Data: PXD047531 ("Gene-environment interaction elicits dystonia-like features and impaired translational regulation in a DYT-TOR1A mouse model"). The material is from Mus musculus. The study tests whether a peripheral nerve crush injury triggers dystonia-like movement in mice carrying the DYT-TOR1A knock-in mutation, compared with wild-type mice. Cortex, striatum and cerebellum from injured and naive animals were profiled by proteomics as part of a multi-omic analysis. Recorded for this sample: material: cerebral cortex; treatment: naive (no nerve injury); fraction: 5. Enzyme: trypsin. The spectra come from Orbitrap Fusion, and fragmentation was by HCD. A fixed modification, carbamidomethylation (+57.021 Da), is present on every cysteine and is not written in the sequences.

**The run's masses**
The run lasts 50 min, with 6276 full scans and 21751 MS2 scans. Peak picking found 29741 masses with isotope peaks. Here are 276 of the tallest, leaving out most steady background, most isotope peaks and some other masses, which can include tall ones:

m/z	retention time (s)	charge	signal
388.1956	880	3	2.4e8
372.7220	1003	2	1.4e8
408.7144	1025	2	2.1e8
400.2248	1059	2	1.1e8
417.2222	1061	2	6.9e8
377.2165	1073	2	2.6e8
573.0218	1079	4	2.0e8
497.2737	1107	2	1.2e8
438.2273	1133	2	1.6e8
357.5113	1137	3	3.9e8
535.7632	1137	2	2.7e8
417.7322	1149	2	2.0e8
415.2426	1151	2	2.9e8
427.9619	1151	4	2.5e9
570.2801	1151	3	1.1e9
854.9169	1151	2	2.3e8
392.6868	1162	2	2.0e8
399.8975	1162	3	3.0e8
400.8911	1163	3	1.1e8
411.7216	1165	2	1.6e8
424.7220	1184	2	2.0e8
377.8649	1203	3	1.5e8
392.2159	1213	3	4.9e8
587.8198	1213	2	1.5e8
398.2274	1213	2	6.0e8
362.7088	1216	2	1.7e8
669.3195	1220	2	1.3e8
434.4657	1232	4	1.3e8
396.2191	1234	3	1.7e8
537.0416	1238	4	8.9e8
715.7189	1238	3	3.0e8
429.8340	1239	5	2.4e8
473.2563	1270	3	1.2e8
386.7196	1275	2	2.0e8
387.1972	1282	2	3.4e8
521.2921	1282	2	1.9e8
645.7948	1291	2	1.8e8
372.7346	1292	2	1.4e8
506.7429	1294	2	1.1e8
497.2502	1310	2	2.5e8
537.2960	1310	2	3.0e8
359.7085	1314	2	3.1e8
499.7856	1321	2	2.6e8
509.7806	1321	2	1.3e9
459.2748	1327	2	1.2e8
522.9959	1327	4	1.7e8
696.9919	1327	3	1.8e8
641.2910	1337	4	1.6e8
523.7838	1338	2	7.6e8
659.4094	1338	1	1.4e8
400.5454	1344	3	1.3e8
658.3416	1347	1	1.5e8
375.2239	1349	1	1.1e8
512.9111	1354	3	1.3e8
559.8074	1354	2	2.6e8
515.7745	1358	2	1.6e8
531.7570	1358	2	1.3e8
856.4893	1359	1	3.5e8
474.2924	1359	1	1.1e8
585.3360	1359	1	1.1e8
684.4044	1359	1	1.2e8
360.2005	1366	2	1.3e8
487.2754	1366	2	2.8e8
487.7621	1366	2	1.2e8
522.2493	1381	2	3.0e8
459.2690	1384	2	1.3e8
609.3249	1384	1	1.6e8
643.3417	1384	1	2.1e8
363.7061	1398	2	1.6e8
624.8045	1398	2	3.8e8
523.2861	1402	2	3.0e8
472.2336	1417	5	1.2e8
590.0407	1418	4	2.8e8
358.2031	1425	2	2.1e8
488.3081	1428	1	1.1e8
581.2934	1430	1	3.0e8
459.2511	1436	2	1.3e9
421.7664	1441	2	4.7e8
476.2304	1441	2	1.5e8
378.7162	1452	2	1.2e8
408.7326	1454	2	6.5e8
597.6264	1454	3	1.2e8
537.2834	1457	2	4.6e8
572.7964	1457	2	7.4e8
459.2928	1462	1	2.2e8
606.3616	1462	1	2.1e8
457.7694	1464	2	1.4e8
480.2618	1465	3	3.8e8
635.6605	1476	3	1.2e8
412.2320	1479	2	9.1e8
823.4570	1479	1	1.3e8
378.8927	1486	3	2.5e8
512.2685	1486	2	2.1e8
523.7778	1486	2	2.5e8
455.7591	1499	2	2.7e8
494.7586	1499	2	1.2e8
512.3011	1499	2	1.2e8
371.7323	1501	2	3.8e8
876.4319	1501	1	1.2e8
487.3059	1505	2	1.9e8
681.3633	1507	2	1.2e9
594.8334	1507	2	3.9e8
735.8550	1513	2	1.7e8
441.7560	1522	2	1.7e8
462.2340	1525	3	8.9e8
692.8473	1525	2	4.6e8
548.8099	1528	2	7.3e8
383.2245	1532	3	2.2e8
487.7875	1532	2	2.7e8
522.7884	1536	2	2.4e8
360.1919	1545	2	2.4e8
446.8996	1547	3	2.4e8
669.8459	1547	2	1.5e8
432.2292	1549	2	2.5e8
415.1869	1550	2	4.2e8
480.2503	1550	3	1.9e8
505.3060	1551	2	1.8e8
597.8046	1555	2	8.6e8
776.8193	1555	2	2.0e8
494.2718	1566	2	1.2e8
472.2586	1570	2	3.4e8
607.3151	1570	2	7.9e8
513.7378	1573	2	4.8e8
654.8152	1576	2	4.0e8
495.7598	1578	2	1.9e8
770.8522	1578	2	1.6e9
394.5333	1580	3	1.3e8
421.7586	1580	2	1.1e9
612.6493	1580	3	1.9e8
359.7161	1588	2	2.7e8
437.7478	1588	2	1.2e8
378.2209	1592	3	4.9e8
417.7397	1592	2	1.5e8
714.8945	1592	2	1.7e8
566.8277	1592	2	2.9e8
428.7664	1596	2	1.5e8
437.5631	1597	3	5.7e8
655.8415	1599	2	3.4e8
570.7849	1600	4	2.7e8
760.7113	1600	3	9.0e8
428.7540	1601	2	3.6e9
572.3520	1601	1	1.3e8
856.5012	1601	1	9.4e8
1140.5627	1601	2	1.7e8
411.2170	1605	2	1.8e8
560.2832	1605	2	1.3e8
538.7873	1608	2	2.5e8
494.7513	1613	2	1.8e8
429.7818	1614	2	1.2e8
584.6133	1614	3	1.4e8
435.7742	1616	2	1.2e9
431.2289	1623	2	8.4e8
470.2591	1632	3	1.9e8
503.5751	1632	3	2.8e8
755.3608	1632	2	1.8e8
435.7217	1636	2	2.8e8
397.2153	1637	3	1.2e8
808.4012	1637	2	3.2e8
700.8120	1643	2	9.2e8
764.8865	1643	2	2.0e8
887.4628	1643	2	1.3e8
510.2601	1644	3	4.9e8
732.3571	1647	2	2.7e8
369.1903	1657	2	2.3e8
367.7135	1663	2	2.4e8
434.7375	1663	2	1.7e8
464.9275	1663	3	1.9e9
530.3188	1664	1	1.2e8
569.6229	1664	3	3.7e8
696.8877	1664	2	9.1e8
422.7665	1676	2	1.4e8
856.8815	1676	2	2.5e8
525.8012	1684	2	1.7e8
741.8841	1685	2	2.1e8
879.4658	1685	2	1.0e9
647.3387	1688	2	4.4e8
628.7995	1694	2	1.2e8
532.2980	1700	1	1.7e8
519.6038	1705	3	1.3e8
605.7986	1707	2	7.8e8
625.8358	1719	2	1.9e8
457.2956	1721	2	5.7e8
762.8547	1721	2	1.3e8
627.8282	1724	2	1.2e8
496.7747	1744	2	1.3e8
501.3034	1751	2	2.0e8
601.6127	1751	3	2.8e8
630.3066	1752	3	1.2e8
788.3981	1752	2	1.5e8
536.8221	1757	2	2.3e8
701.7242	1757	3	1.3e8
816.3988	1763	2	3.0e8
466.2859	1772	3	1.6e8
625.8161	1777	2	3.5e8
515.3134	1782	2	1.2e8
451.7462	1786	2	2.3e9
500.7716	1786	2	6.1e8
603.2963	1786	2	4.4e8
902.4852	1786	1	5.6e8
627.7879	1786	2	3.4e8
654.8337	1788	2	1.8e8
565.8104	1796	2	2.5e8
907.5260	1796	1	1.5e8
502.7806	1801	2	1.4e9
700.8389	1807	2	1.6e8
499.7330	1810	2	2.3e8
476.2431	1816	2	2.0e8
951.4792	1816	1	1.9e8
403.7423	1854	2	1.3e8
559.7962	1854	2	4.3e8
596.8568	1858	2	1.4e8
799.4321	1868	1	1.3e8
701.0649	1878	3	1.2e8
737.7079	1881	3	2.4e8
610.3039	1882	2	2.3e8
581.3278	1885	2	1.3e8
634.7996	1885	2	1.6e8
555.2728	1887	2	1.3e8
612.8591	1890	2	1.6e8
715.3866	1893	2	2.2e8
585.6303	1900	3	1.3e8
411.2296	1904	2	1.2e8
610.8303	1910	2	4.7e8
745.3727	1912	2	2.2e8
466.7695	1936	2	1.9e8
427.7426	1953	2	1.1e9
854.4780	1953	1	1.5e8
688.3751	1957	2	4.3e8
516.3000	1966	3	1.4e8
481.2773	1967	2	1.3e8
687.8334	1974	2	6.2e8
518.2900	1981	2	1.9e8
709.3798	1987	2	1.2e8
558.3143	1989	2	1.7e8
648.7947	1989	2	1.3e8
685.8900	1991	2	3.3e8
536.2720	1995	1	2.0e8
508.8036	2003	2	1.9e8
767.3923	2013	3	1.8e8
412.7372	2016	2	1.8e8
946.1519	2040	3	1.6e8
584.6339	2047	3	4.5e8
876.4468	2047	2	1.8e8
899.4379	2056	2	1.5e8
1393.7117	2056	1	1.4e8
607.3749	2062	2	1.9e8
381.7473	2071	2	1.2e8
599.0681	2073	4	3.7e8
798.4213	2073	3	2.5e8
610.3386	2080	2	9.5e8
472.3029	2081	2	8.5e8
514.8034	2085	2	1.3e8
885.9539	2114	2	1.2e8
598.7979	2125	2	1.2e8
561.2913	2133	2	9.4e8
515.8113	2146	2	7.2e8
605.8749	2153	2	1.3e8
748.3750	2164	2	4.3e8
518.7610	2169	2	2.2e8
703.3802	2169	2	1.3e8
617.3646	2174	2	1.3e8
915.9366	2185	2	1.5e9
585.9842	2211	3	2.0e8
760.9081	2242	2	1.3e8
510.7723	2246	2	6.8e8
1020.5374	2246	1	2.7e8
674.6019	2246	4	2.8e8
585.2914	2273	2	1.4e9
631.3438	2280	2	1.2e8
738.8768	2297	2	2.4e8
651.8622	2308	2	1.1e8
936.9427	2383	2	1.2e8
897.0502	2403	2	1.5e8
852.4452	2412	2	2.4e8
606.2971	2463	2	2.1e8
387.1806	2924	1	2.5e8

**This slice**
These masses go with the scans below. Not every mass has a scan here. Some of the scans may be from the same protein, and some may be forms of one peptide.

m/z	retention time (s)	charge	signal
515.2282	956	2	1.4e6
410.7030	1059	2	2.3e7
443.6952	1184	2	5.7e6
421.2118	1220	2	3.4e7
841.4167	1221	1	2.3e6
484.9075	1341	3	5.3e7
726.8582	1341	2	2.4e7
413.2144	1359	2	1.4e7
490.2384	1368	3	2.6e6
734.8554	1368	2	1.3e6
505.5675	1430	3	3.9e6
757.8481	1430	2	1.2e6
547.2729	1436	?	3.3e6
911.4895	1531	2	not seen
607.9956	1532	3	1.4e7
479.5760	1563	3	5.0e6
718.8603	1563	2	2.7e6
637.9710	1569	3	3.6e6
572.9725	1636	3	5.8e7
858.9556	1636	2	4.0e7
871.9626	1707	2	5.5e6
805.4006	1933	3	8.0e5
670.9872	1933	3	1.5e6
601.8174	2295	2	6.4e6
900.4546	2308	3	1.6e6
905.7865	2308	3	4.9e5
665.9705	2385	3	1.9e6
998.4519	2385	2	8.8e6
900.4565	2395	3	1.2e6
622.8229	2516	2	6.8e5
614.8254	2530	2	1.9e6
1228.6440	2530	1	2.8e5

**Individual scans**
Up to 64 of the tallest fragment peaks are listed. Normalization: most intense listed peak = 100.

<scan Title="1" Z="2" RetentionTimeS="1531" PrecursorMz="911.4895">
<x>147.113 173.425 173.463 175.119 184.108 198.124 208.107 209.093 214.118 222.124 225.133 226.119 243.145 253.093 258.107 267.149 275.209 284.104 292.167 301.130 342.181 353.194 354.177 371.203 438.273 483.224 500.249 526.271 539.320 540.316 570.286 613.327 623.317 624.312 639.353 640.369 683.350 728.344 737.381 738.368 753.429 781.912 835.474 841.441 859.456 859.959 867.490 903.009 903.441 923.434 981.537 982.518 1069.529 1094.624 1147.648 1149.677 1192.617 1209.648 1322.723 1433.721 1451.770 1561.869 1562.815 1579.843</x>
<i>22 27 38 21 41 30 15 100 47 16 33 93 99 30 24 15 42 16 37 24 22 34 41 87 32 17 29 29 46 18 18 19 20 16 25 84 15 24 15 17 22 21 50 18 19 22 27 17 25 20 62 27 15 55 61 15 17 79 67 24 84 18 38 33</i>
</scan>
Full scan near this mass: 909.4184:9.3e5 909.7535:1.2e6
Assigned peaks: {"y1": 147.113, "y2": 275.209, "y3": 438.273, "y4": 539.320, "y5": 640.369, "y7": 867.490, "y8": 981.537, "y9": 1094.624, "y10": 1209.648, "y11": 1322.723, "y12": 1451.770, "y13": 1579.843, "b2": 243.145, "b3": 371.203, "b4": 500.249, "b5": 613.327, "b6": 728.344, "b7": 841.441, "b9": 1069.529, "y10-NH3": 1192.617, "y13-NH3": 1562.815, "y13-NH3++": 781.912, "b2-H2O": 225.133, "b2-NH3": 226.119, "b3-H2O": 353.194, "b3-NH3": 354.177, "b4-NH3": 483.224, "b9-H2O++": 526.271, "int. QE": 258.107, "int. YK": 292.167}
Call: NKQELDINNITTYKK
Confidence in the match: 99%
Protein: Calbindin (Calb1, P12658)

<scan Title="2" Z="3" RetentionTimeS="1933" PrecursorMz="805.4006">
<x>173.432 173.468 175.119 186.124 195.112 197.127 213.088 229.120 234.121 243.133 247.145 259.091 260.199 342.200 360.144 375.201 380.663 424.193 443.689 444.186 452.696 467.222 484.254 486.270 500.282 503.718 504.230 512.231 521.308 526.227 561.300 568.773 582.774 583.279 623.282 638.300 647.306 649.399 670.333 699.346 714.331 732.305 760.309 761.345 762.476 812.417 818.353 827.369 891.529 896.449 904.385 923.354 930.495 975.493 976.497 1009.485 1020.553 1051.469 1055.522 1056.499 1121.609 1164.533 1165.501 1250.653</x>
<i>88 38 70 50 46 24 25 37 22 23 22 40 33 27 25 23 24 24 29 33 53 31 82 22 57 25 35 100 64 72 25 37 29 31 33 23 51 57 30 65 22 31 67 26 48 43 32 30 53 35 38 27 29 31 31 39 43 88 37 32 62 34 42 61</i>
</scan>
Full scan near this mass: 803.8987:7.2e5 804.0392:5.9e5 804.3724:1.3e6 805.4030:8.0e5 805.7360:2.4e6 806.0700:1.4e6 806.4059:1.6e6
Assigned peaks: {"y2": 260.199, "y4": 521.308, "y5": 649.399, "y6": 762.476, "y7": 891.529, "y8": 1020.553, "y9": 1121.609, "y10": 1250.653, "b6++": 380.663, "b8": 904.385, "b8++": 452.696, "b9": 1051.469, "b9++": 526.227, "b10": 1164.533, "b10++": 582.774, "b8-H2O++": 443.689, "b8-NH3++": 444.186, "b14-NH3++": 818.353, "int. NFL": 375.201, "b10++ isotope": 583.279}
Call: KYDTDHSGFIETEELKNFLK
Confidence in the match: 99%
Protein: Calbindin (Calb1, P12658)

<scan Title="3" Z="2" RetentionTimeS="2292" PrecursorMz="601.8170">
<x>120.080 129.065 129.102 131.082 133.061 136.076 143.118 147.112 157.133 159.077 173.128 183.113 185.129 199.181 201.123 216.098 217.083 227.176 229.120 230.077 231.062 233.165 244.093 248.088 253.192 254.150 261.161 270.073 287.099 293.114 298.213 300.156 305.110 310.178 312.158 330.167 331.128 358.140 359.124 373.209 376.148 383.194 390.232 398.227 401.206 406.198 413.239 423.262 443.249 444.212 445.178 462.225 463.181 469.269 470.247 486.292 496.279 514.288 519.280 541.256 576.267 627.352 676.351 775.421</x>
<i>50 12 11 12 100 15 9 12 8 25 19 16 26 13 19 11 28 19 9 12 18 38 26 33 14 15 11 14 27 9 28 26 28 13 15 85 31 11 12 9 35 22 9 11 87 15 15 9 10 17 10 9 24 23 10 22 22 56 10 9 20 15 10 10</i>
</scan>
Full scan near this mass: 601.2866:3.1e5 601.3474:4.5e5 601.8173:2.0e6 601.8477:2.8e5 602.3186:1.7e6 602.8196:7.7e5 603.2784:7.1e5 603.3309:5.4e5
Assigned peaks: {"y1": 133.061, "y2": 248.088, "y3": 305.110, "y4": 376.148, "y5": 463.181, "y6": 576.267, "b2": 217.083, "b3": 330.167, "b4": 401.206, "b5": 514.288, "y2-H2O": 230.077, "y2-NH3": 231.062, "y3-H2O": 287.099, "y4-H2O": 358.140, "y4-NH3": 359.124, "b3-H2O": 312.158, "b4-H2O": 383.194, "b5-H2O": 496.279, "a4": 373.209, "a5": 486.292, "int. AG": 129.065, "int. SA-CO": 131.082, "int. LA-CO": 157.133, "int. SA": 159.077, "int. LS-CO": 173.128, "int. LS-H2O": 183.113, "int. LA": 185.129, "int. LI-CO": 199.181, "int. LS": 201.123, "int. SAG": 216.098, "int. LI": 227.176, "int. DL": 229.120, "int. AGD": 244.093, "int. LAL": 298.213, "int. DLA": 300.156, "int. SAGD": 331.128, "int. DLAL": 413.239}
Call: TDLALILSAGDN
Confidence in the match: 99%
Protein: Calbindin (Calb1, P12658)

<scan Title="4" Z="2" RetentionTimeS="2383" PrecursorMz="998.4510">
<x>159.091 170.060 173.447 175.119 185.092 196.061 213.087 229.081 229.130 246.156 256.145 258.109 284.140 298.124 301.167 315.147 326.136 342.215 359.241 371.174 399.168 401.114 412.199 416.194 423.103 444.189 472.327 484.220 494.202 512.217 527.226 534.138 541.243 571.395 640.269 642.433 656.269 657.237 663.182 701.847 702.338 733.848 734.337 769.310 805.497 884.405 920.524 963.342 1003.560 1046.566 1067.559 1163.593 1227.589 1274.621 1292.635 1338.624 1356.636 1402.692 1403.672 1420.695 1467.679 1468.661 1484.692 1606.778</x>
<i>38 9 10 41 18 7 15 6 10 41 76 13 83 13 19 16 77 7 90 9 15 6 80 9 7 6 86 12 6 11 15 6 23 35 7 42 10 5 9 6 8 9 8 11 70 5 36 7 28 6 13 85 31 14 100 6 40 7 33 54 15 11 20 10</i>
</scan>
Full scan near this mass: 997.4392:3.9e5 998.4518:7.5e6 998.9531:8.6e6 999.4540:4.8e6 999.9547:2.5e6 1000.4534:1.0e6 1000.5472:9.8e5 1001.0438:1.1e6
Assigned peaks: {"y1": 175.119, "y2": 246.156, "y3": 359.241, "y4": 472.327, "y5": 571.395, "y6": 642.433, "y7": 805.497, "y8": 920.524, "y9": 1067.559, "y10": 1227.589, "y11": 1356.636, "y12": 1484.692, "b2": 229.081, "b3": 326.136, "b4": 512.217, "b5": 640.269, "b6": 769.310, "y2-NH3": 229.130, "y3-NH3": 342.215, "y9-CH4SO": 1003.560, "y10-CH4SO": 1163.593, "y11-CH4SO": 1292.635, "y11-H2O": 1338.624, "y12-CH4SO": 1420.695, "y12-NH3": 1467.679, "y12-H2O++": 733.848, "y12-NH3++": 734.337, "y13-CH4SO": 1606.778, "b4-H2O": 494.202, "a4": 484.220, "int. DP-CO": 185.092, "int. DP": 213.087, "int. PW-CO": 256.145, "int. QE": 258.109, "int. PW": 284.140, "int. WQ": 315.147, "int. DPW": 399.168, "int. PWQ": 412.199, "int. CM[Oxidation]D": 423.103, "int. WQE": 444.189, "int. DPWQ": 527.226, "int. PWQE": 541.243, "Imm-W": 159.091}
Call: [Acetyl]-ADPWQECM[Oxidation]DYAVILAR
Confidence in the match: 99%
Protein: Inositol monophosphatase 1 (Impa1, O55023)

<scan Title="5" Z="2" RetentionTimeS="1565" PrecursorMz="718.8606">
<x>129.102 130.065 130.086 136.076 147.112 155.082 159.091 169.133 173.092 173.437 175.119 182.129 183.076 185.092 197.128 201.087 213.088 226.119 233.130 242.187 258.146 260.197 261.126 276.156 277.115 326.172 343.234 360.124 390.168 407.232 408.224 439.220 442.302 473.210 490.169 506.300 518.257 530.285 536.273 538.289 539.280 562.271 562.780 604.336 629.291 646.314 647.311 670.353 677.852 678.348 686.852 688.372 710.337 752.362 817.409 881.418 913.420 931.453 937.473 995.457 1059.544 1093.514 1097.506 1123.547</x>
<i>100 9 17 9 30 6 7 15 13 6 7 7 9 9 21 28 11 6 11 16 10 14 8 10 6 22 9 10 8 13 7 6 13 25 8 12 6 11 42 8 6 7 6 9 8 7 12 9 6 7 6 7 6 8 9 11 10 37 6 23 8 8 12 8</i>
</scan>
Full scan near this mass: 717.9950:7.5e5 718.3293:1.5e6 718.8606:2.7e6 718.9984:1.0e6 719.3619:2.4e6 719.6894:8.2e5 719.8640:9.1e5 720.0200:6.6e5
Assigned peaks: {"y1": 147.112, "y2": 260.197, "y3": 407.232, "y4": 506.300, "y6": 752.362, "y7": 881.418, "y8": 995.457, "y9": 1123.547, "y9++": 562.271, "b2": 201.087, "y1-H2O": 129.102, "y1-NH3": 130.086, "y2-H2O": 242.187, "y3-CH4SO": 343.234, "y4-CH4SO": 442.302, "y6-CH4SO": 688.372, "y7-CH4SO": 817.409, "y8-CH4SO": 931.453, "y9-CH4SO": 1059.544, "b2-H2O": 183.076, "b5-NH3": 539.280, "a2": 173.092}
Call: EALKNEMDVM[Oxidation]IK
Confidence in the match: 99%
Protein: Inositol monophosphatase 1 (Impa1, O55023)

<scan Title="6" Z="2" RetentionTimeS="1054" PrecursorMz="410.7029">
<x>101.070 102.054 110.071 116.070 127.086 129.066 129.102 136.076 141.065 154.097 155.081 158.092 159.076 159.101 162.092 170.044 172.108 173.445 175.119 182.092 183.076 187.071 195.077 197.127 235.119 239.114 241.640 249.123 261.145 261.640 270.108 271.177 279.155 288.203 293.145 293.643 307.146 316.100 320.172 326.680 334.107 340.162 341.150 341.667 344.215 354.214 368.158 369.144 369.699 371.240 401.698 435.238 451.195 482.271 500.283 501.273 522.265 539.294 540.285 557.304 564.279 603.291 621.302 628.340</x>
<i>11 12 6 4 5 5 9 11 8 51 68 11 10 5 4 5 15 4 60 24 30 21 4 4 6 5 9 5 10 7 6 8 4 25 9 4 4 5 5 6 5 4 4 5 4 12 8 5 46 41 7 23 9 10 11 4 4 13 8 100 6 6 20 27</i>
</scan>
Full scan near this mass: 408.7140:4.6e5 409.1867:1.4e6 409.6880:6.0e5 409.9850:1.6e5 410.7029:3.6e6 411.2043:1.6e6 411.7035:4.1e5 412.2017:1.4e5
Assigned peaks: {"y1": 175.119, "y2": 288.203, "y3": 435.238, "y4": 564.279, "y5": 621.302, "y1-NH3": 158.092, "y2-NH3": 271.177, "y3-CH4SO": 371.240, "y4-CH4SO": 500.283, "y5-CH4SO": 557.304, "y5-H2O": 603.291, "y6-CH4SO": 628.340, "b2-H2O": 182.092, "b2-NH3": 183.076, "b3-H2O": 239.114, "b4-H2O": 368.158, "b4-NH3": 369.144, "a1": 101.070, "a2": 172.108, "prec-H2O++": 401.698, "int. GEM[Oxidation]": 334.107, "Imm-E": 102.054}
Call: QAGEM[Oxidation]IR
Confidence in the match: 99%
Protein: Inositol monophosphatase 1 (Impa1, O55023)

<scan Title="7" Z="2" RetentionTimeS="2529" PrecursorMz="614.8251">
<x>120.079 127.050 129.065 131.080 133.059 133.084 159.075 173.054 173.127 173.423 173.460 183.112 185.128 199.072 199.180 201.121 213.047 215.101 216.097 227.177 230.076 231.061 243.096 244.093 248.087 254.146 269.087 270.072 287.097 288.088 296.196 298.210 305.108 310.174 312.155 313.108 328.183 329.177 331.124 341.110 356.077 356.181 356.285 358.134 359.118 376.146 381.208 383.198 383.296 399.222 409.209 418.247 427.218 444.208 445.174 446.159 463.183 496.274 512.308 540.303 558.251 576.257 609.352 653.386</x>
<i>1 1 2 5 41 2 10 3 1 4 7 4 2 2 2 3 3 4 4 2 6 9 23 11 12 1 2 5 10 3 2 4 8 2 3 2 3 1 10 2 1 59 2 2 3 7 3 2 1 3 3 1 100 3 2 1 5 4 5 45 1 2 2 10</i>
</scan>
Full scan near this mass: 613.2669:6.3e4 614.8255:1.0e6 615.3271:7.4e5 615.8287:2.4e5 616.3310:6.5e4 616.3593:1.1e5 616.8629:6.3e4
Compared with scan 3, the neutral mass is about 26.02 Da heavier. The peaks in common include that scan's y1, y2, y3, y4, y5 and y6. Shifted by that mass: that scan's b2 to 243.096, b3 to 356.181, b4 to 427.218, b5 to 540.303.
Assigned peaks: {"y1": 133.059, "y2": 248.087, "y3": 305.108, "y4": 376.146, "y5": 463.183, "y6": 576.257, "b2": 243.096, "b3": 356.181, "b4": 427.218, "b5": 540.303, "b6": 653.386, "y2-H2O": 230.076, "y2-NH3": 231.061, "y3-H2O": 287.097, "y4-H2O": 358.134, "y4-NH3": 359.118, "y5-H2O": 445.174, "y6-H2O": 558.251, "b4-H2O": 409.209, "a2": 215.101, "a3": 328.183, "a4": 399.222, "a5": 512.308, "int. AG": 129.065, "int. SA-CO": 131.080, "int. SA": 159.075, "int. GD": 173.054, "int. LS-CO": 173.127, "int. LS-H2O": 183.112, "int. LA": 185.128, "int. LI-CO": 199.180, "int. LS": 201.121, "int. SAG": 216.097, "int. LI": 227.177, "int. AGD": 244.093, "int. LAL": 298.210, "int. SAGD": 331.124}
Call: [Delta:H(2)C(2)]-TDLALILSAGDN
Confidence in the match: 90%
Protein: Calbindin (Calb1, P12658)

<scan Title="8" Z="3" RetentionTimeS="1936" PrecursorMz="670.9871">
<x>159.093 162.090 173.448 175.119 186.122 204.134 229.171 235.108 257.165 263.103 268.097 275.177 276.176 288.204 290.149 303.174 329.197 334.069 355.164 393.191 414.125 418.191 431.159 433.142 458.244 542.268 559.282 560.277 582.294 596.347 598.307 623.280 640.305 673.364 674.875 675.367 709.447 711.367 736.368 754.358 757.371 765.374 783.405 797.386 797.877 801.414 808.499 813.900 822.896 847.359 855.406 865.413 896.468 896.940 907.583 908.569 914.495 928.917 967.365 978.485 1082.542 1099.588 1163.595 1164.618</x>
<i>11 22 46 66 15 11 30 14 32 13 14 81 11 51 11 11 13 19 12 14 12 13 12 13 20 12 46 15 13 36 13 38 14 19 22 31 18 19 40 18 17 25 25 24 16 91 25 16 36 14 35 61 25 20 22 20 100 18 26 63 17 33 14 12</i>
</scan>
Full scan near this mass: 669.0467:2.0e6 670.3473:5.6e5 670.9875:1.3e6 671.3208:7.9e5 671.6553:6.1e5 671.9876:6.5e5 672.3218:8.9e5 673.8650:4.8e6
Assigned peaks: {"y1": 175.119, "y3": 393.191, "y5": 623.280, "y6": 736.368, "y7": 865.413, "y8": 978.485, "y10": 1163.595, "y14++": 797.386, "b2": 303.174, "b3": 418.191, "y5-CH4SO": 559.282, "y7-CH4SO": 801.414, "y8-CH4SO": 914.495, "a2": 275.177}
Call: [Acetyl]-LFDSNNDGKLELTEM[Oxidation]AR
Confidence in the match: 90%
Protein: Calbindin (Calb1, P12658)

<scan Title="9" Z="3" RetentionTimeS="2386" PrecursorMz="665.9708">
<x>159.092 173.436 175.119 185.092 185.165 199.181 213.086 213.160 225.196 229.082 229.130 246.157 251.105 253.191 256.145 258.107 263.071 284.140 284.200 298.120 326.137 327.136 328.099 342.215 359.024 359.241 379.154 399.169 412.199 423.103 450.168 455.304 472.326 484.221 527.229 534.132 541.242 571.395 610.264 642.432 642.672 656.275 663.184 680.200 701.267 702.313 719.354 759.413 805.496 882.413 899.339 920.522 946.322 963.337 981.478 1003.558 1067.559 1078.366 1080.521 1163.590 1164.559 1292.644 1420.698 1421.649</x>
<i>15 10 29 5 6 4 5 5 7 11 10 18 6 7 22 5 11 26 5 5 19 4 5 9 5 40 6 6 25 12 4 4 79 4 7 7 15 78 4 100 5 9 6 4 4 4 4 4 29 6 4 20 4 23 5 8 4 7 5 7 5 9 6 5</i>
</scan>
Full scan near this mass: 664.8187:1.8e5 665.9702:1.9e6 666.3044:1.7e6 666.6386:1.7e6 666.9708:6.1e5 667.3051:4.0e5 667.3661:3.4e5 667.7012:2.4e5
Same neutral mass as scan 4, at another charge and at about the same time. Recurring here: scan 4's y2, y3, y4, y5, y6, y7, y8 and y9.
Assigned peaks: {"y1": 175.119, "y2": 246.157, "y3": 359.241, "y4": 472.326, "y5": 571.395, "y6": 642.432, "y7": 805.496, "y8": 920.522, "y9": 1067.559, "b2": 229.082, "b3": 326.137, "y2-NH3": 229.130, "y3-NH3": 342.215, "y4-NH3": 455.304, "y9-CH4SO": 1003.558, "y10-CH4SO": 1163.590, "y12-CH4SO": 1420.698, "int. DP-CO": 185.092, "int. VI-CO": 185.165, "int. DP": 213.086, "int. VI": 213.160, "int. PW-CO": 256.145, "int. QE": 258.107, "int. M[Oxidation]D": 263.071, "int. PW": 284.140, "int. AVI": 284.200, "int. DPW": 399.169, "int. PWQ": 412.199, "int. CM[Oxidation]D": 423.103, "int. DPWQ": 527.229, "int. PWQE": 541.242, "Imm-W": 159.092}
Call: [Acetyl]-ADPWQECM[Oxidation]DYAVILAR
Confidence in the match: 99%
Protein: Inositol monophosphatase 1 (Impa1, O55023)

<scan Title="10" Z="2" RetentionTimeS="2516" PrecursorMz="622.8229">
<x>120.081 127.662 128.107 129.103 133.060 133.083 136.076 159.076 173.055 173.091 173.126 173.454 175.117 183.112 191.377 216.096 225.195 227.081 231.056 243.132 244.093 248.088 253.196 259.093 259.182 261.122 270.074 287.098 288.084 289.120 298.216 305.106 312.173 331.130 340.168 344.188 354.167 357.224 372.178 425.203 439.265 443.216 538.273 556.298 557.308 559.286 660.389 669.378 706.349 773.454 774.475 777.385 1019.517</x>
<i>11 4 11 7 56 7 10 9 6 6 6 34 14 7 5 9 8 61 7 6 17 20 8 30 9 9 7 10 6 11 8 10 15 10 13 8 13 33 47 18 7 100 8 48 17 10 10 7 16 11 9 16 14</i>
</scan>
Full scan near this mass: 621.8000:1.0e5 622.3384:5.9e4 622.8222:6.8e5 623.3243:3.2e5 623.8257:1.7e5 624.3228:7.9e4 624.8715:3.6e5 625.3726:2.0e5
Against scan 3, the neutral mass is about 42.01 Da heavier. Recurring here: that scan's y1, y2 and y3. Moved by the same mass: that scan's b2 to 259.093, b3 to 372.178, b4 to 443.216, b5 to 556.298.
Assigned peaks: {"y1": 133.060, "y2": 248.088, "y3": 305.106, "b2": 259.093, "b3": 372.178, "b4": 443.216, "b5": 556.298, "b6": 669.378, "y3-H2O": 287.098, "y3-NH3": 288.084, "b3-H2O": 354.167, "b4-H2O": 425.203, "a3": 344.188, "int. SA": 159.076, "int. GD": 173.055, "int. SAG": 216.096, "int. AGD": 244.093}
Call: [Acetyl]-TDLALILSAGDN
Confidence in the match: 90%
Protein: Calbindin (Calb1, P12658)

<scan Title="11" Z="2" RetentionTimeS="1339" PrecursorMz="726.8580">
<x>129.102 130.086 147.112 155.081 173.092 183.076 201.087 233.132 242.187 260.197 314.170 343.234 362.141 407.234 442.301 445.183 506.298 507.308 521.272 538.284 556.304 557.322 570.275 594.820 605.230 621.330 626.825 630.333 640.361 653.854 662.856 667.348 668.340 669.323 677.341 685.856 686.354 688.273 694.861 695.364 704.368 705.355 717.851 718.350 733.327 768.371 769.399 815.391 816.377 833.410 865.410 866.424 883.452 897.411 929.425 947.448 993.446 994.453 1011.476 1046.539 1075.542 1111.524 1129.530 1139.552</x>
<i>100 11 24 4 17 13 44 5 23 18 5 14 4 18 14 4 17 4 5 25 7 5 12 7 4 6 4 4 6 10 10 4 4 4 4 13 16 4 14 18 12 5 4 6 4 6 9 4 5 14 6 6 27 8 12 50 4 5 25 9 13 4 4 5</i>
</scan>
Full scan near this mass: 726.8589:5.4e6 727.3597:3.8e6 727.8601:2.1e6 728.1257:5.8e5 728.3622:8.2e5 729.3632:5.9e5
Against scan 5, the neutral mass is about 15.99 Da heavier. Shared peaks include scan 5's b2, y1, y2, y3 and y4. Moved by the same mass, divided by the ion's charge: scan 5's y6 to 768.371, y7 to 897.411, y9 to 1139.552, y9++ to 570.275.
Assigned peaks: {"y1": 147.112, "y2": 260.197, "y3": 407.234, "y4": 506.298, "y5": 621.330, "y6": 768.371, "y7": 897.411, "y9": 1139.552, "y9++": 570.275, "y10++": 626.825, "b2": 201.087, "b3": 314.170, "b5": 556.304, "y1-H2O": 129.102, "y1-NH3": 130.086, "y2-H2O": 242.187, "y3-CH4SO": 343.234, "y4-CH4SO": 442.301, "y6-CH4SO": 704.368, "y7-CH4SO": 833.410, "y8-CH4SO": 947.448, "y8-H2O": 993.446, "y9-CH4SO": 1075.542, "y10-CH4SO++": 594.820, "b2-H2O": 183.076, "b6-H2O": 667.348, "a2": 173.092, "prec-CH4SO++": 694.861, "prec-H2O++": 717.851, "prec-NH3++": 718.350, "int. M[Oxidation]DV": 362.141, "prec-CH4SO++ isotope": 695.364, "y8-H2O isotope": 994.453}
Call: EALKNEM[Oxidation]DVM[Oxidation]IK
Confidence in the match: 99%
Protein: Inositol monophosphatase 1 (Impa1, O55023)

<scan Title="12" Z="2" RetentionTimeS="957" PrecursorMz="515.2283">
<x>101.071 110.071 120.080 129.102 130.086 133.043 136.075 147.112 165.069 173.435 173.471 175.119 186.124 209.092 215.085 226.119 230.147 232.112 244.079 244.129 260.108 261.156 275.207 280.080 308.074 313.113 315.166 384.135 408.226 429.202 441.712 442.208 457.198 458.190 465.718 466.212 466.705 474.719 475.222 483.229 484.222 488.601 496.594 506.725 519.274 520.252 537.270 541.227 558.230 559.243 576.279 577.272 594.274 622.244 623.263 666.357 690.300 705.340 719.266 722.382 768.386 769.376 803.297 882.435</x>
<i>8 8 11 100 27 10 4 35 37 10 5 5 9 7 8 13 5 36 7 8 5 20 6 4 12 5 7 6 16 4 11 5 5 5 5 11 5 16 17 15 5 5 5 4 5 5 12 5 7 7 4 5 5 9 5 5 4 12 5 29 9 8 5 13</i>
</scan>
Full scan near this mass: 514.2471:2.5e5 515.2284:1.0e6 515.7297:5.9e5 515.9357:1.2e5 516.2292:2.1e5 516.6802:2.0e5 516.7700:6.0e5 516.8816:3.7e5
Assigned peaks: {"y1": 147.112, "y2": 261.156, "y3": 408.226, "y4": 537.270, "y6": 722.382, "y7++": 441.712, "b2": 308.074, "y1-H2O": 129.102, "y1-NH3": 130.086, "y2-NH3": 244.129, "a2": 280.080, "prec-CH4SO++": 483.229, "int. GKE": 315.166, "Imm-F": 120.080, "Imm-C(cam)": 133.043}
Call: M[Oxidation]CGKEFNK
Confidence in the match: 99%
Protein: Calbindin (Calb1, P12658)

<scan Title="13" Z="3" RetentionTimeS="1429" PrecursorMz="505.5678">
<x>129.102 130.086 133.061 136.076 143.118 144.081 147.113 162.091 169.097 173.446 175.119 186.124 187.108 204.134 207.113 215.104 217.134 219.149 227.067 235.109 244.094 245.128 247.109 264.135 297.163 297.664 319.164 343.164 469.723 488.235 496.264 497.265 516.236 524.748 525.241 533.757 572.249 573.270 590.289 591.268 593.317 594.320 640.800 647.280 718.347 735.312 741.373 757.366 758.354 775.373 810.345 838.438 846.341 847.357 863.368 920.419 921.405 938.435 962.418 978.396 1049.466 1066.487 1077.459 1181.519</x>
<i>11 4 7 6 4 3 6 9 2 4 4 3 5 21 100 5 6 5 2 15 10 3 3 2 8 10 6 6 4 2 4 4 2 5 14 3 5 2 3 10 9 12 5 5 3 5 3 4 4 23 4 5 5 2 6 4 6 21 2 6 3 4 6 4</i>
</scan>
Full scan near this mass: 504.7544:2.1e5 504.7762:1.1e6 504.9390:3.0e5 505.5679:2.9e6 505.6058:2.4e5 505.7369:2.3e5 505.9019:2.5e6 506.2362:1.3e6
Assigned peaks: {"y1": 147.113, "y2": 204.134, "y3": 319.164, "y5": 590.289, "y6": 718.347, "y7": 775.373, "y8": 938.435, "y8++": 469.723, "y9": 1066.487, "y9++": 533.757, "y10": 1181.519, "y10++": 591.268, "y11++": 640.800, "b2": 235.109, "y1-H2O": 129.102, "y1-NH3": 130.086, "y2-H2O": 186.124, "y2-NH3": 187.108, "y5-NH3": 573.270, "y7-H2O": 757.366, "y7-NH3": 758.354, "y8-H2O": 920.419, "y8-NH3": 921.405, "y9-NH3": 1049.466, "y9-H2O++": 524.748, "y9-NH3++": 525.241, "b11-H2O++": 647.280, "a2": 207.113, "int. VD": 215.104, "int. DQ": 244.094, "int. VDQ": 343.164, "Imm-Y": 136.076}
Call: SFVDQYGQRDDGK
Confidence in the match: 99%
Protein: Calbindin (Calb1, P12658)

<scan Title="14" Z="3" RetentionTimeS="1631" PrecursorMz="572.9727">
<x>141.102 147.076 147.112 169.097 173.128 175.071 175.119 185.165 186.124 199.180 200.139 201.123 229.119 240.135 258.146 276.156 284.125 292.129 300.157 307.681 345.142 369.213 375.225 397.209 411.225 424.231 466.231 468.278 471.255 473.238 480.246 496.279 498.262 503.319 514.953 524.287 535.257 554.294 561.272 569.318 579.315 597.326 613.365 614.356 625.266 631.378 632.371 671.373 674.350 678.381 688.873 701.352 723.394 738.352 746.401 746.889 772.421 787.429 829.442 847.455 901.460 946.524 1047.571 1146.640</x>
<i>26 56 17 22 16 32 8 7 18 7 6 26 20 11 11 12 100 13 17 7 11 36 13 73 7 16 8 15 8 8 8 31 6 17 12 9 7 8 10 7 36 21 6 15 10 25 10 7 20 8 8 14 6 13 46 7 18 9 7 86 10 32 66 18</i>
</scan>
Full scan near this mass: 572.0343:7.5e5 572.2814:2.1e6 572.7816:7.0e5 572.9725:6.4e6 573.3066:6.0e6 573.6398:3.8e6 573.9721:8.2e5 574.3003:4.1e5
Assigned peaks: {"y1": 147.112, "y2": 276.156, "y3": 375.225, "y4": 503.319, "y5": 631.378, "y6": 746.401, "y7": 847.455, "y7++": 424.231, "y8": 946.524, "y9": 1047.571, "y9++": 524.287, "y10": 1146.640, "y13++": 723.394, "y14+++": 514.953, "b2": 175.071, "y2-H2O": 258.146, "y5-H2O": 613.365, "y5-NH3": 614.356, "y5-NH3++": 307.681, "y7-H2O": 829.442, "a2": 147.076, "int. PA-CO": 141.102, "int. PA": 169.097, "int. VT-CO": 173.128, "int. VT": 201.123, "int. DL": 229.119, "int. PAD": 284.125, "int. ADL": 300.157, "int. TDQ": 345.142, "int. PADL": 397.209, "int. DQKV": 471.255, "int. TDQK": 473.238, "int. PADLV": 496.279, "int. PADLVT": 597.326}
Call: SSPADLVTVTDQKVEK
Confidence in the match: 99%
Protein: Inositol monophosphatase 1 (Impa1, O55023)

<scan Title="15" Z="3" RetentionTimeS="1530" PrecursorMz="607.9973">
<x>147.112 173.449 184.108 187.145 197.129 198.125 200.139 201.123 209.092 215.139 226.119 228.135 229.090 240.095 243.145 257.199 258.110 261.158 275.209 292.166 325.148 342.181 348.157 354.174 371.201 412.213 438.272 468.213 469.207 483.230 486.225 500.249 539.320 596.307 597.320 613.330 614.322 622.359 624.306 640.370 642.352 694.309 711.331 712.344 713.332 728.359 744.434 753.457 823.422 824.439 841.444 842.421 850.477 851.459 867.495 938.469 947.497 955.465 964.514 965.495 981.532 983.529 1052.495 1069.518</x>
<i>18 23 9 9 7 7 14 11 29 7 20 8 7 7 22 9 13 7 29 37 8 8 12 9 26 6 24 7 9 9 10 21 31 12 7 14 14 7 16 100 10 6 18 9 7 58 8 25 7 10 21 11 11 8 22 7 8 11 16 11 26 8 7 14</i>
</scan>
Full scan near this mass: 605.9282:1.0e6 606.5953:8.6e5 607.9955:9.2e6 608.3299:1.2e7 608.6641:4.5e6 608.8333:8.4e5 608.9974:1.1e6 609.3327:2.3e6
Same neutral mass as scan 1, at another charge and at about the same time. Shared peaks include scan 1's b9, y1, y2, y3, y4, y5, y7 and y8.
Assigned peaks: {"y1": 147.112, "y2": 275.209, "y3": 438.272, "y4": 539.320, "y5": 640.370, "y6": 753.457, "y7": 867.495, "y8": 981.532, "b2": 243.145, "b3": 371.201, "b4": 500.249, "b5": 613.330, "b6": 728.359, "b7": 841.444, "b9": 1069.518, "y2-H2O": 257.199, "y4-H2O++": 261.158, "y5-H2O": 622.359, "y7-NH3": 850.477, "y8-NH3": 964.514, "b2-NH3": 226.119, "b3-NH3": 354.174, "b5-NH3": 596.307, "b6-NH3": 711.331, "b7-H2O": 823.422, "b7-H2O++": 412.213, "b8-NH3": 938.469, "b9-NH3": 1052.495, "int. IT-CO": 187.145, "int. IT-H2O": 197.129, "int. IN-CO": 200.139, "int. IT": 215.139, "int. IN": 228.135, "int. QE": 258.110, "int. YK": 292.166}
Call: NKQELDINNITTYKK
Confidence in the match: 99%
Protein: Calbindin (Calb1, P12658)

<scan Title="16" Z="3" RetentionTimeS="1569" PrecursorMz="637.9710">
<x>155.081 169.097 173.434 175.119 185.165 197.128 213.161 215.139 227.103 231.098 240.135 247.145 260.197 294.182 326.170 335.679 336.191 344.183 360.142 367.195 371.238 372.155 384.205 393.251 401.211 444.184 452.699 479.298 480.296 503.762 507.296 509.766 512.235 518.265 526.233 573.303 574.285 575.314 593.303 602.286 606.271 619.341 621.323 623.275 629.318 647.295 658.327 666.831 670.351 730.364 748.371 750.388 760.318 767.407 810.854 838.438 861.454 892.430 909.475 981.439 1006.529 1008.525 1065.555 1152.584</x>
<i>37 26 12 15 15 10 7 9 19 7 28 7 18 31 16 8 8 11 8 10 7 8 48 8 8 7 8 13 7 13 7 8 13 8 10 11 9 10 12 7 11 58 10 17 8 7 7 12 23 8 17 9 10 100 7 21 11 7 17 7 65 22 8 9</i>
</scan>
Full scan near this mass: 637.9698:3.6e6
Against scan 2, the neutral mass is about 502.29 Da lighter. Shared peaks include scan 2's b8++, b9++ and y2. Moved by the same mass: that scan's y10 to 748.371 (y6 here).
Assigned peaks: {"y2": 260.197, "y5": 619.341, "y6": 748.371, "y7": 861.454, "y8": 1008.525, "y9": 1065.555, "y10": 1152.584, "b5": 623.275, "b6": 760.318, "b8++": 452.699, "b9++": 526.233, "b11++": 647.295, "y3-H2O": 371.238, "y6-H2O": 730.364, "b6-NH3++": 372.155, "b8-NH3++": 444.184, "int. IET-H2O": 326.170, "int. IET": 344.183, "int. ETE": 360.142}
Call: KYDTDHSGFIETEELK
Confidence in the match: 99%
Protein: Calbindin (Calb1, P12658)
Probable second peptide in the scan: GPLPAAPPTAPER/2 at m/z 637.35, with b2 155.081, y1 175.119, b6 507.296, y5 573.303, y6 670.351, y7 767.407

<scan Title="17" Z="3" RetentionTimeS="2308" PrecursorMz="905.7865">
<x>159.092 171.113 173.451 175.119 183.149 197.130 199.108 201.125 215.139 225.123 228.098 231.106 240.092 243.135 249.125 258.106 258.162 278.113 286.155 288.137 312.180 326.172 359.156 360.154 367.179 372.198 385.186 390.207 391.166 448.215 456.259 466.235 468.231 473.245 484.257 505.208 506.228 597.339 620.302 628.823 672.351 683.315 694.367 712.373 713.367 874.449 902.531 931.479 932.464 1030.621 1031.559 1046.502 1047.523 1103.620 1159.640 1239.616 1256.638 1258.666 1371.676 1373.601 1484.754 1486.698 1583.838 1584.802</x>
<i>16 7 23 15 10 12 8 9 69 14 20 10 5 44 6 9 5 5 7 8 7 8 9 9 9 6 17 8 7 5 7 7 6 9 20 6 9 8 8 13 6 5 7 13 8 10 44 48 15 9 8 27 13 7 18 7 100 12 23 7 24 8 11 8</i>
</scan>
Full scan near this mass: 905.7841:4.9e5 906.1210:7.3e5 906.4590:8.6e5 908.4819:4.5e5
Assigned peaks: {"y1": 175.119, "y2": 312.180, "y5": 672.351, "y7": 874.449, "y8": 931.479, "y8++": 466.235, "y9": 1046.502, "y11": 1256.638, "y11++": 628.823, "y12": 1371.676, "y13": 1484.754, "y14": 1583.838, "b2": 243.135, "b3": 390.207, "b5": 620.302, "y11-NH3": 1239.616, "b2-H2O": 225.123, "b3-H2O": 372.198, "b4-H2O": 473.245, "a2": 215.139, "int. PT-CO": 171.113, "int. PT": 199.108, "int. FT": 249.125, "int. WV-CO": 258.162, "int. WV": 286.155, "int. TW": 288.137, "int. IDP": 326.172, "int. TEQ": 359.156, "int. PTW-H2O": 367.179, "int. PTW": 385.186, "int. PTWV": 484.257, "int. FTEQ": 506.228, "int. PTWVI": 597.339, "int. PTWVID": 712.373, "Imm-W": 159.092}
Call: [Acetyl]-TVFTEQPTWVIDPIDGTTNFVHR
Confidence in the match: 85%
Protein: a variant or close relative of Inositol monophosphatase 1 (Impa1, O55023)

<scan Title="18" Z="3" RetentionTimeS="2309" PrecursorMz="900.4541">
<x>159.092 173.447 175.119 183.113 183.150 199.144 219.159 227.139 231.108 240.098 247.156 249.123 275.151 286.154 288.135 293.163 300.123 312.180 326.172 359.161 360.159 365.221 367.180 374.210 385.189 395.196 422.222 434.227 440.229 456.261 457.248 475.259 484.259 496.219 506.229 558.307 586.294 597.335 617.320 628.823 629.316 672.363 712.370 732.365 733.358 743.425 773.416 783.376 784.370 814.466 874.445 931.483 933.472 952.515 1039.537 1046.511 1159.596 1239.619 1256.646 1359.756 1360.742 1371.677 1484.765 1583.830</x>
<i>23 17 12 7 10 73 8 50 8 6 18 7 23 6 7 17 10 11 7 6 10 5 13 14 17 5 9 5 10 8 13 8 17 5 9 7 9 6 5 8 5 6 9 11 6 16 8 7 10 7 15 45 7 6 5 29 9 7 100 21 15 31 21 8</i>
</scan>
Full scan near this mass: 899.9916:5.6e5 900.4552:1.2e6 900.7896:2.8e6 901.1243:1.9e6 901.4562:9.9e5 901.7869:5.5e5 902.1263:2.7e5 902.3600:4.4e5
Against scan 17, this peptide measures about 16.00 Da lighter. Recurring here: that scan's y5, y8, y9, y11, y11++, y12, y13 and y14. Moved by the same mass: that scan's b2 to 227.139, b3 to 374.210.
Assigned peaks: {"y1": 175.119, "y2": 312.180, "y5": 672.363, "y6": 773.416, "y8": 931.483, "y9": 1046.511, "y10": 1159.596, "y11": 1256.646, "y11++": 628.823, "y12": 1371.677, "y13": 1484.765, "y14": 1583.830, "b2": 227.139, "b3": 374.210, "b4": 475.259, "b6": 732.365, "y11-NH3": 1239.619, "y18-H2O++": 1039.537, "b4-H2O": 457.248, "b5-H2O": 586.294, "a2": 199.144, "int. FT": 249.123, "int. TW": 288.135, "int. IDP": 326.172, "int. TEQ": 359.161, "int. PTW-H2O": 367.180, "int. PTW": 385.189, "int. PTWV": 484.259, "int. FTEQ": 506.229, "int. PTWVID": 712.370, "Imm-W": 159.092}
Call: [Delta:H(2)C(2)]-TVFTEQPTWVIDPIDGTTNFVHR
Confidence in the match: 85%
Protein: a variant or close relative of Inositol monophosphatase 1 (Impa1, O55023)

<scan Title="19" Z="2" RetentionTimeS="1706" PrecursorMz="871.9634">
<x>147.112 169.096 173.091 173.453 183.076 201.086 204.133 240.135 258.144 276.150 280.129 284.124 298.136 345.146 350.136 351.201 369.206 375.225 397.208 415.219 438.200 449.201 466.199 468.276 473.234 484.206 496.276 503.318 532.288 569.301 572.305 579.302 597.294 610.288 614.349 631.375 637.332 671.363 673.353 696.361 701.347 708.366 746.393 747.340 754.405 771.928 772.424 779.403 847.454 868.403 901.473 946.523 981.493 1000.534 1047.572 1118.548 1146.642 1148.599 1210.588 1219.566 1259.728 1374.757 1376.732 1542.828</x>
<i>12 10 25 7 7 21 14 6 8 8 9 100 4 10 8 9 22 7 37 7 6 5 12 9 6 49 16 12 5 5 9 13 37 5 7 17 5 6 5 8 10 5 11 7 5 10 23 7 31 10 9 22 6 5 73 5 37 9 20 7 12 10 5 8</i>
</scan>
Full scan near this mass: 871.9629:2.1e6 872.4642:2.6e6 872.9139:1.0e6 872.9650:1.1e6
Against scan 14, the neutral mass is about 26.02 Da heavier. The peaks in common include that scan's y3, y4, y5, y6, y7, y8, y9 and y10. Shifted by that mass: that scan's b2 to 201.086.
Assigned peaks: {"y1": 147.112, "y3": 375.225, "y4": 503.318, "y5": 631.375, "y6": 746.393, "y7": 847.454, "y8": 946.523, "y9": 1047.572, "y10": 1146.642, "y11": 1259.728, "y12": 1374.757, "y14": 1542.828, "y14++": 771.928, "b2": 201.086, "b3": 298.136, "b5": 484.206, "b6": 597.294, "b7": 696.361, "y2-H2O": 258.144, "y5-NH3": 614.349, "b2-H2O": 183.076, "b3-H2O": 280.129, "b5-H2O": 466.199, "b8-H2O": 779.403, "a2": 173.091, "int. PA": 169.096, "int. PAD": 284.124, "int. PADL": 397.208, "int. TDQK": 473.234, "int. PADLV": 496.276}
Call: [Delta:H(2)C(2)]-SSPADLVTVTDQKVEK
Confidence in the match: 85%
Protein: Inositol monophosphatase 1 (Impa1, O55023)

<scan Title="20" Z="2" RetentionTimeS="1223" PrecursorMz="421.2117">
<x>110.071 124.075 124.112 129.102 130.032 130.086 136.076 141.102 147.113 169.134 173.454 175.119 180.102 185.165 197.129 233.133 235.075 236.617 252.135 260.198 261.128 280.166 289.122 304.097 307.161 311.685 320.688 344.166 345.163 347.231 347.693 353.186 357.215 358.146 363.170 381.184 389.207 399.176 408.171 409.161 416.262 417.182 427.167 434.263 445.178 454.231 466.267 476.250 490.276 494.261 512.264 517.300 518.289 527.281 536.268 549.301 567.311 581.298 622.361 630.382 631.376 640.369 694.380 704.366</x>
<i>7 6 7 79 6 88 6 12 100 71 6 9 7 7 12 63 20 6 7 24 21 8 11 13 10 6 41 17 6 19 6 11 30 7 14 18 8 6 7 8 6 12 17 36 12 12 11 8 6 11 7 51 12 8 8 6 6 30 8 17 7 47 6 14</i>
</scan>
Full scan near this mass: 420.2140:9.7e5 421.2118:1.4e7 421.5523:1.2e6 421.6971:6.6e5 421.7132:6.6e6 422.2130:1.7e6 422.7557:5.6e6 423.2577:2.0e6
Assigned peaks: {"y1": 147.113, "y2": 260.198, "y3": 347.231, "y4": 434.263, "y5": 581.298, "y6": 694.380, "y6++": 347.693, "b2": 261.128, "y1-H2O": 129.102, "y1-NH3": 130.086, "y5-CH4SO": 517.300, "y6-CH4SO": 630.382, "b2-CH4SO": 197.129, "b3-CH4SO": 344.166, "a2": 233.133}
Call: M[Oxidation]LM[Oxidation]SSIK
Confidence in the match: 99%
Protein: Inositol monophosphatase 1 (Impa1, O55023)

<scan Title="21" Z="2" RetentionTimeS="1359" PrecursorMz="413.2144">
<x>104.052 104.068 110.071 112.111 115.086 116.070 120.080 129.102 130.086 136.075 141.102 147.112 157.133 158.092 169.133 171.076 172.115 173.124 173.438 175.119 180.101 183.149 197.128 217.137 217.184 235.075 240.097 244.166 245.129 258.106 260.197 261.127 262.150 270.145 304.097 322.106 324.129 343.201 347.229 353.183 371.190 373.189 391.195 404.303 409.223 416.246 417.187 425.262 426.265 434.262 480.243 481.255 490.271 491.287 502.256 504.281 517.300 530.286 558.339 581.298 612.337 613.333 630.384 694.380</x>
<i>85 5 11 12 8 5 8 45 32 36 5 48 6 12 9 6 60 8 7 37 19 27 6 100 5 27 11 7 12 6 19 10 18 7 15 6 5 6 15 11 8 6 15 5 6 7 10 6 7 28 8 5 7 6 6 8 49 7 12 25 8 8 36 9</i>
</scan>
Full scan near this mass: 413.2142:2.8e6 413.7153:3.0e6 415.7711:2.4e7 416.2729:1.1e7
Against scan 20, this peptide measures about 15.99 Da lighter. The peaks in common include scan 20's y1, y2, y3, y4, y5 and y6. Moved by the same mass: scan 20's b2 to 245.129.
Assigned peaks: {"y1": 147.112, "y2": 260.197, "y3": 347.229, "y4": 434.262, "y5": 581.298, "y6": 694.380, "b2": 245.129, "y1-H2O": 129.102, "y1-NH3": 130.086, "y4-H2O": 416.246, "y5-CH4SO": 517.300, "y6-CH4SO": 630.384, "a2": 217.137, "int. M[Oxidation]SS-H2O": 304.097, "int. M[Oxidation]SS": 322.106, "Imm-M": 104.052}
Call: MLM[Oxidation]SSIK
Confidence in the match: 99%
Protein: Inositol monophosphatase 1 (Impa1, O55023)

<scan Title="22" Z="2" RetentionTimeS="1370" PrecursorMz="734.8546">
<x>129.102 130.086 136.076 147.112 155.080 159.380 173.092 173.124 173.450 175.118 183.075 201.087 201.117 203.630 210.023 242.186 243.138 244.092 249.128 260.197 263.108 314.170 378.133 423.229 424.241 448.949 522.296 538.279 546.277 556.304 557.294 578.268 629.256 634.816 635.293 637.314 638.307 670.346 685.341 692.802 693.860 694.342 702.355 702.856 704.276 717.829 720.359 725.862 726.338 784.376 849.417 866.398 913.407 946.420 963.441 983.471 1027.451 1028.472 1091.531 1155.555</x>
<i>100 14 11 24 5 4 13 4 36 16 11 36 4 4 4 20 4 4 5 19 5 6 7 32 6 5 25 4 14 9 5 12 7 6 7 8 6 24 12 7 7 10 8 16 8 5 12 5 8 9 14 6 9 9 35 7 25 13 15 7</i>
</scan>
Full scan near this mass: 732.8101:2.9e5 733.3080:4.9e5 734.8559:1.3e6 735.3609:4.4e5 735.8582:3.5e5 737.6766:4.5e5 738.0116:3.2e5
Against scan 11, this peptide measures about 15.99 Da heavier. Shared peaks include that scan's b2, b3, b5, y1 and y2. Moved by the same mass: that scan's y3 to 423.229, y4 to 522.296, y5 to 637.314, y7 to 913.407, y9 to 1155.555.
Assigned peaks: {"y1": 147.112, "y2": 260.197, "y3": 423.229, "y4": 522.296, "y5": 637.314, "y7": 913.407, "y8": 1027.451, "y9": 1155.555, "y9++": 578.268, "y10++": 634.816, "y11++": 670.346, "b2": 201.087, "b3": 314.170, "b5": 556.304, "b6": 685.341, "y1-H2O": 129.102, "y1-NH3": 130.086, "y2-H2O": 242.186, "y6-CH4SO": 720.359, "y8-CH4SO": 963.441, "y9-CH4SO++": 546.277, "b2-H2O": 183.075, "b9-H2O": 1028.472, "a2": 173.092, "prec-CH4SO++": 702.856, "prec-H2O++": 725.862, "prec-NH3++": 726.338, "int. NE": 244.092, "int. VM[Dioxidation]": 263.108, "int. DVM[Dioxidation]": 378.133}
Call: EALKNEM[Oxidation]DVM[Dioxidation]IK
Confidence in the match: 90%
Protein: Inositol monophosphatase 1 (Impa1, O55023)

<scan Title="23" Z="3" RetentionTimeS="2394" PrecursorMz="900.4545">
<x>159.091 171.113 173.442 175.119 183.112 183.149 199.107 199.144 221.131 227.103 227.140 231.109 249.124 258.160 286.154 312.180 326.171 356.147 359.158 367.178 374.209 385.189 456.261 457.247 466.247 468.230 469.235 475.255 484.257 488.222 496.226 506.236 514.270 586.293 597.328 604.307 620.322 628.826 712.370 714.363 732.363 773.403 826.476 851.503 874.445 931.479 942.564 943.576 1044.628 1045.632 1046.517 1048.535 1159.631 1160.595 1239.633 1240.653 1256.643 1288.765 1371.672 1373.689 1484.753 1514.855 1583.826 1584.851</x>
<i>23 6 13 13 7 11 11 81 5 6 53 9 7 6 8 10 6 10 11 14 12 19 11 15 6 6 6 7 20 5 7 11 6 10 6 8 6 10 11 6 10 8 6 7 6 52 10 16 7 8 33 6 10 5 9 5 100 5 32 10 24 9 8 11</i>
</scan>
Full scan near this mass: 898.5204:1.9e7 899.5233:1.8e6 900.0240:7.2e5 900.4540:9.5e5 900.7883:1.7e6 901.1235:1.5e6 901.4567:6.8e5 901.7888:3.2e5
Same precursor as scan 18. The peaks in common include that scan's y6, y8, y9, y11, y11++, y12, y13 and y14.
Assigned peaks: {"y1": 175.119, "y2": 312.180, "y6": 773.403, "y7": 874.445, "y8": 931.479, "y8++": 466.247, "y9": 1046.517, "y11": 1256.643, "y11++": 628.826, "y12": 1371.672, "y13": 1484.753, "y14": 1583.826, "y18++": 1048.535, "b2": 227.140, "b3": 374.209, "b4": 475.255, "b5": 604.307, "b6": 732.363, "y11-NH3": 1239.633, "b4-H2O": 457.247, "b5-H2O": 586.293, "a2": 199.144, "int. PT-CO": 171.113, "int. PT": 199.107, "int. FT-CO": 221.131, "int. FT": 249.124, "int. WV-CO": 258.160, "int. WV": 286.154, "int. IDP": 326.171, "int. TEQ": 359.158, "int. PTW-H2O": 367.178, "int. PTW": 385.189, "int. PTWV": 484.257, "int. WVID": 514.270, "int. PTWVID": 712.370, "Imm-W": 159.091}
Call: [Delta:H(2)C(2)]-TVFTEQPTWVIDPIDGTTNFVHR
Confidence in the match: 85%
Protein: a variant or close relative of Inositol monophosphatase 1 (Impa1, O55023)

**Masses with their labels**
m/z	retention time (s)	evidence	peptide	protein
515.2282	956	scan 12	M[Oxidation]CGKEFNK	Calb1
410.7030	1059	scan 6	QAGEM[Oxidation]IR	Impa1
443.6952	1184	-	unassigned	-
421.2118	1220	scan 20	M[Oxidation]LM[Oxidation]SSIK	Impa1
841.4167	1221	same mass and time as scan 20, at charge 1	M[Oxidation]LM[Oxidation]SSIK	Impa1
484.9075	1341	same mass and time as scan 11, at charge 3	EALKNEM[Oxidation]DVM[Oxidation]IK	Impa1
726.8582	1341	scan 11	EALKNEM[Oxidation]DVM[Oxidation]IK	Impa1
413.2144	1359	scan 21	MLM[Oxidation]SSIK	Impa1
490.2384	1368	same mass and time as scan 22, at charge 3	EALKNEM[Oxidation]DVM[Dioxidation]IK	Impa1
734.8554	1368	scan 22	EALKNEM[Oxidation]DVM[Dioxidation]IK	Impa1
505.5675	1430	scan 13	SFVDQYGQRDDGK	Calb1
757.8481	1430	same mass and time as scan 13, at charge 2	SFVDQYGQRDDGK	Calb1
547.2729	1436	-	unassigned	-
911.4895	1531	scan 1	NKQELDINNITTYKK	Calb1
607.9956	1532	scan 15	NKQELDINNITTYKK	Calb1
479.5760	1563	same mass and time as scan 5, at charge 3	EALKNEMDVM[Oxidation]IK	Impa1
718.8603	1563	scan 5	EALKNEMDVM[Oxidation]IK	Impa1
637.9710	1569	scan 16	KYDTDHSGFIETEELK	Calb1
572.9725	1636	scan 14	SSPADLVTVTDQKVEK	Impa1
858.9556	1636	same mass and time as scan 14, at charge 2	SSPADLVTVTDQKVEK	Impa1
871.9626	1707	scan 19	[Delta:H(2)C(2)]-SSPADLVTVTDQKVEK	Impa1
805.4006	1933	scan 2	KYDTDHSGFIETEELKNFLK	Calb1
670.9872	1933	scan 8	[Acetyl]-LFDSNNDGKLELTEM[Oxidation]AR	Calb1
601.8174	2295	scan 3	TDLALILSAGDN	Calb1
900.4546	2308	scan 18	[Delta:H(2)C(2)]-TVFTEQPTWVIDPIDGTTNFVHR	a variant or close relative of Impa1
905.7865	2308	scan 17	[Acetyl]-TVFTEQPTWVIDPIDGTTNFVHR	a variant or close relative of Impa1
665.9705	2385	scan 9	[Acetyl]-ADPWQECM[Oxidation]DYAVILAR	Impa1
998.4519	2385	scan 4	[Acetyl]-ADPWQECM[Oxidation]DYAVILAR	Impa1
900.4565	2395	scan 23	[Delta:H(2)C(2)]-TVFTEQPTWVIDPIDGTTNFVHR	a variant or close relative of Impa1
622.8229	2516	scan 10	[Acetyl]-TDLALILSAGDN	Calb1
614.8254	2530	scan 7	[Delta:H(2)C(2)]-TDLALILSAGDN	Calb1
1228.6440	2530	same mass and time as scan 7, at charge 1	[Delta:H(2)C(2)]-TDLALILSAGDN	Calb1

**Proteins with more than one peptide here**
- Scans 1, 2, 3, 7, 8, 10, 12, 13, 15 and 16: 7 peptides of Calbindin (Calb1, P12658). These scans cover residues 60-72, 109-128, 153-169, 186-193, 222-236 and 250-261 of its 261 residues.
- Scans 4, 5, 6, 9, 11, 14, 17, 18, 19, 20, 21, 22 and 23: 6 peptides of Inositol monophosphatase 1 (Impa1, O55023) or of its close relatives.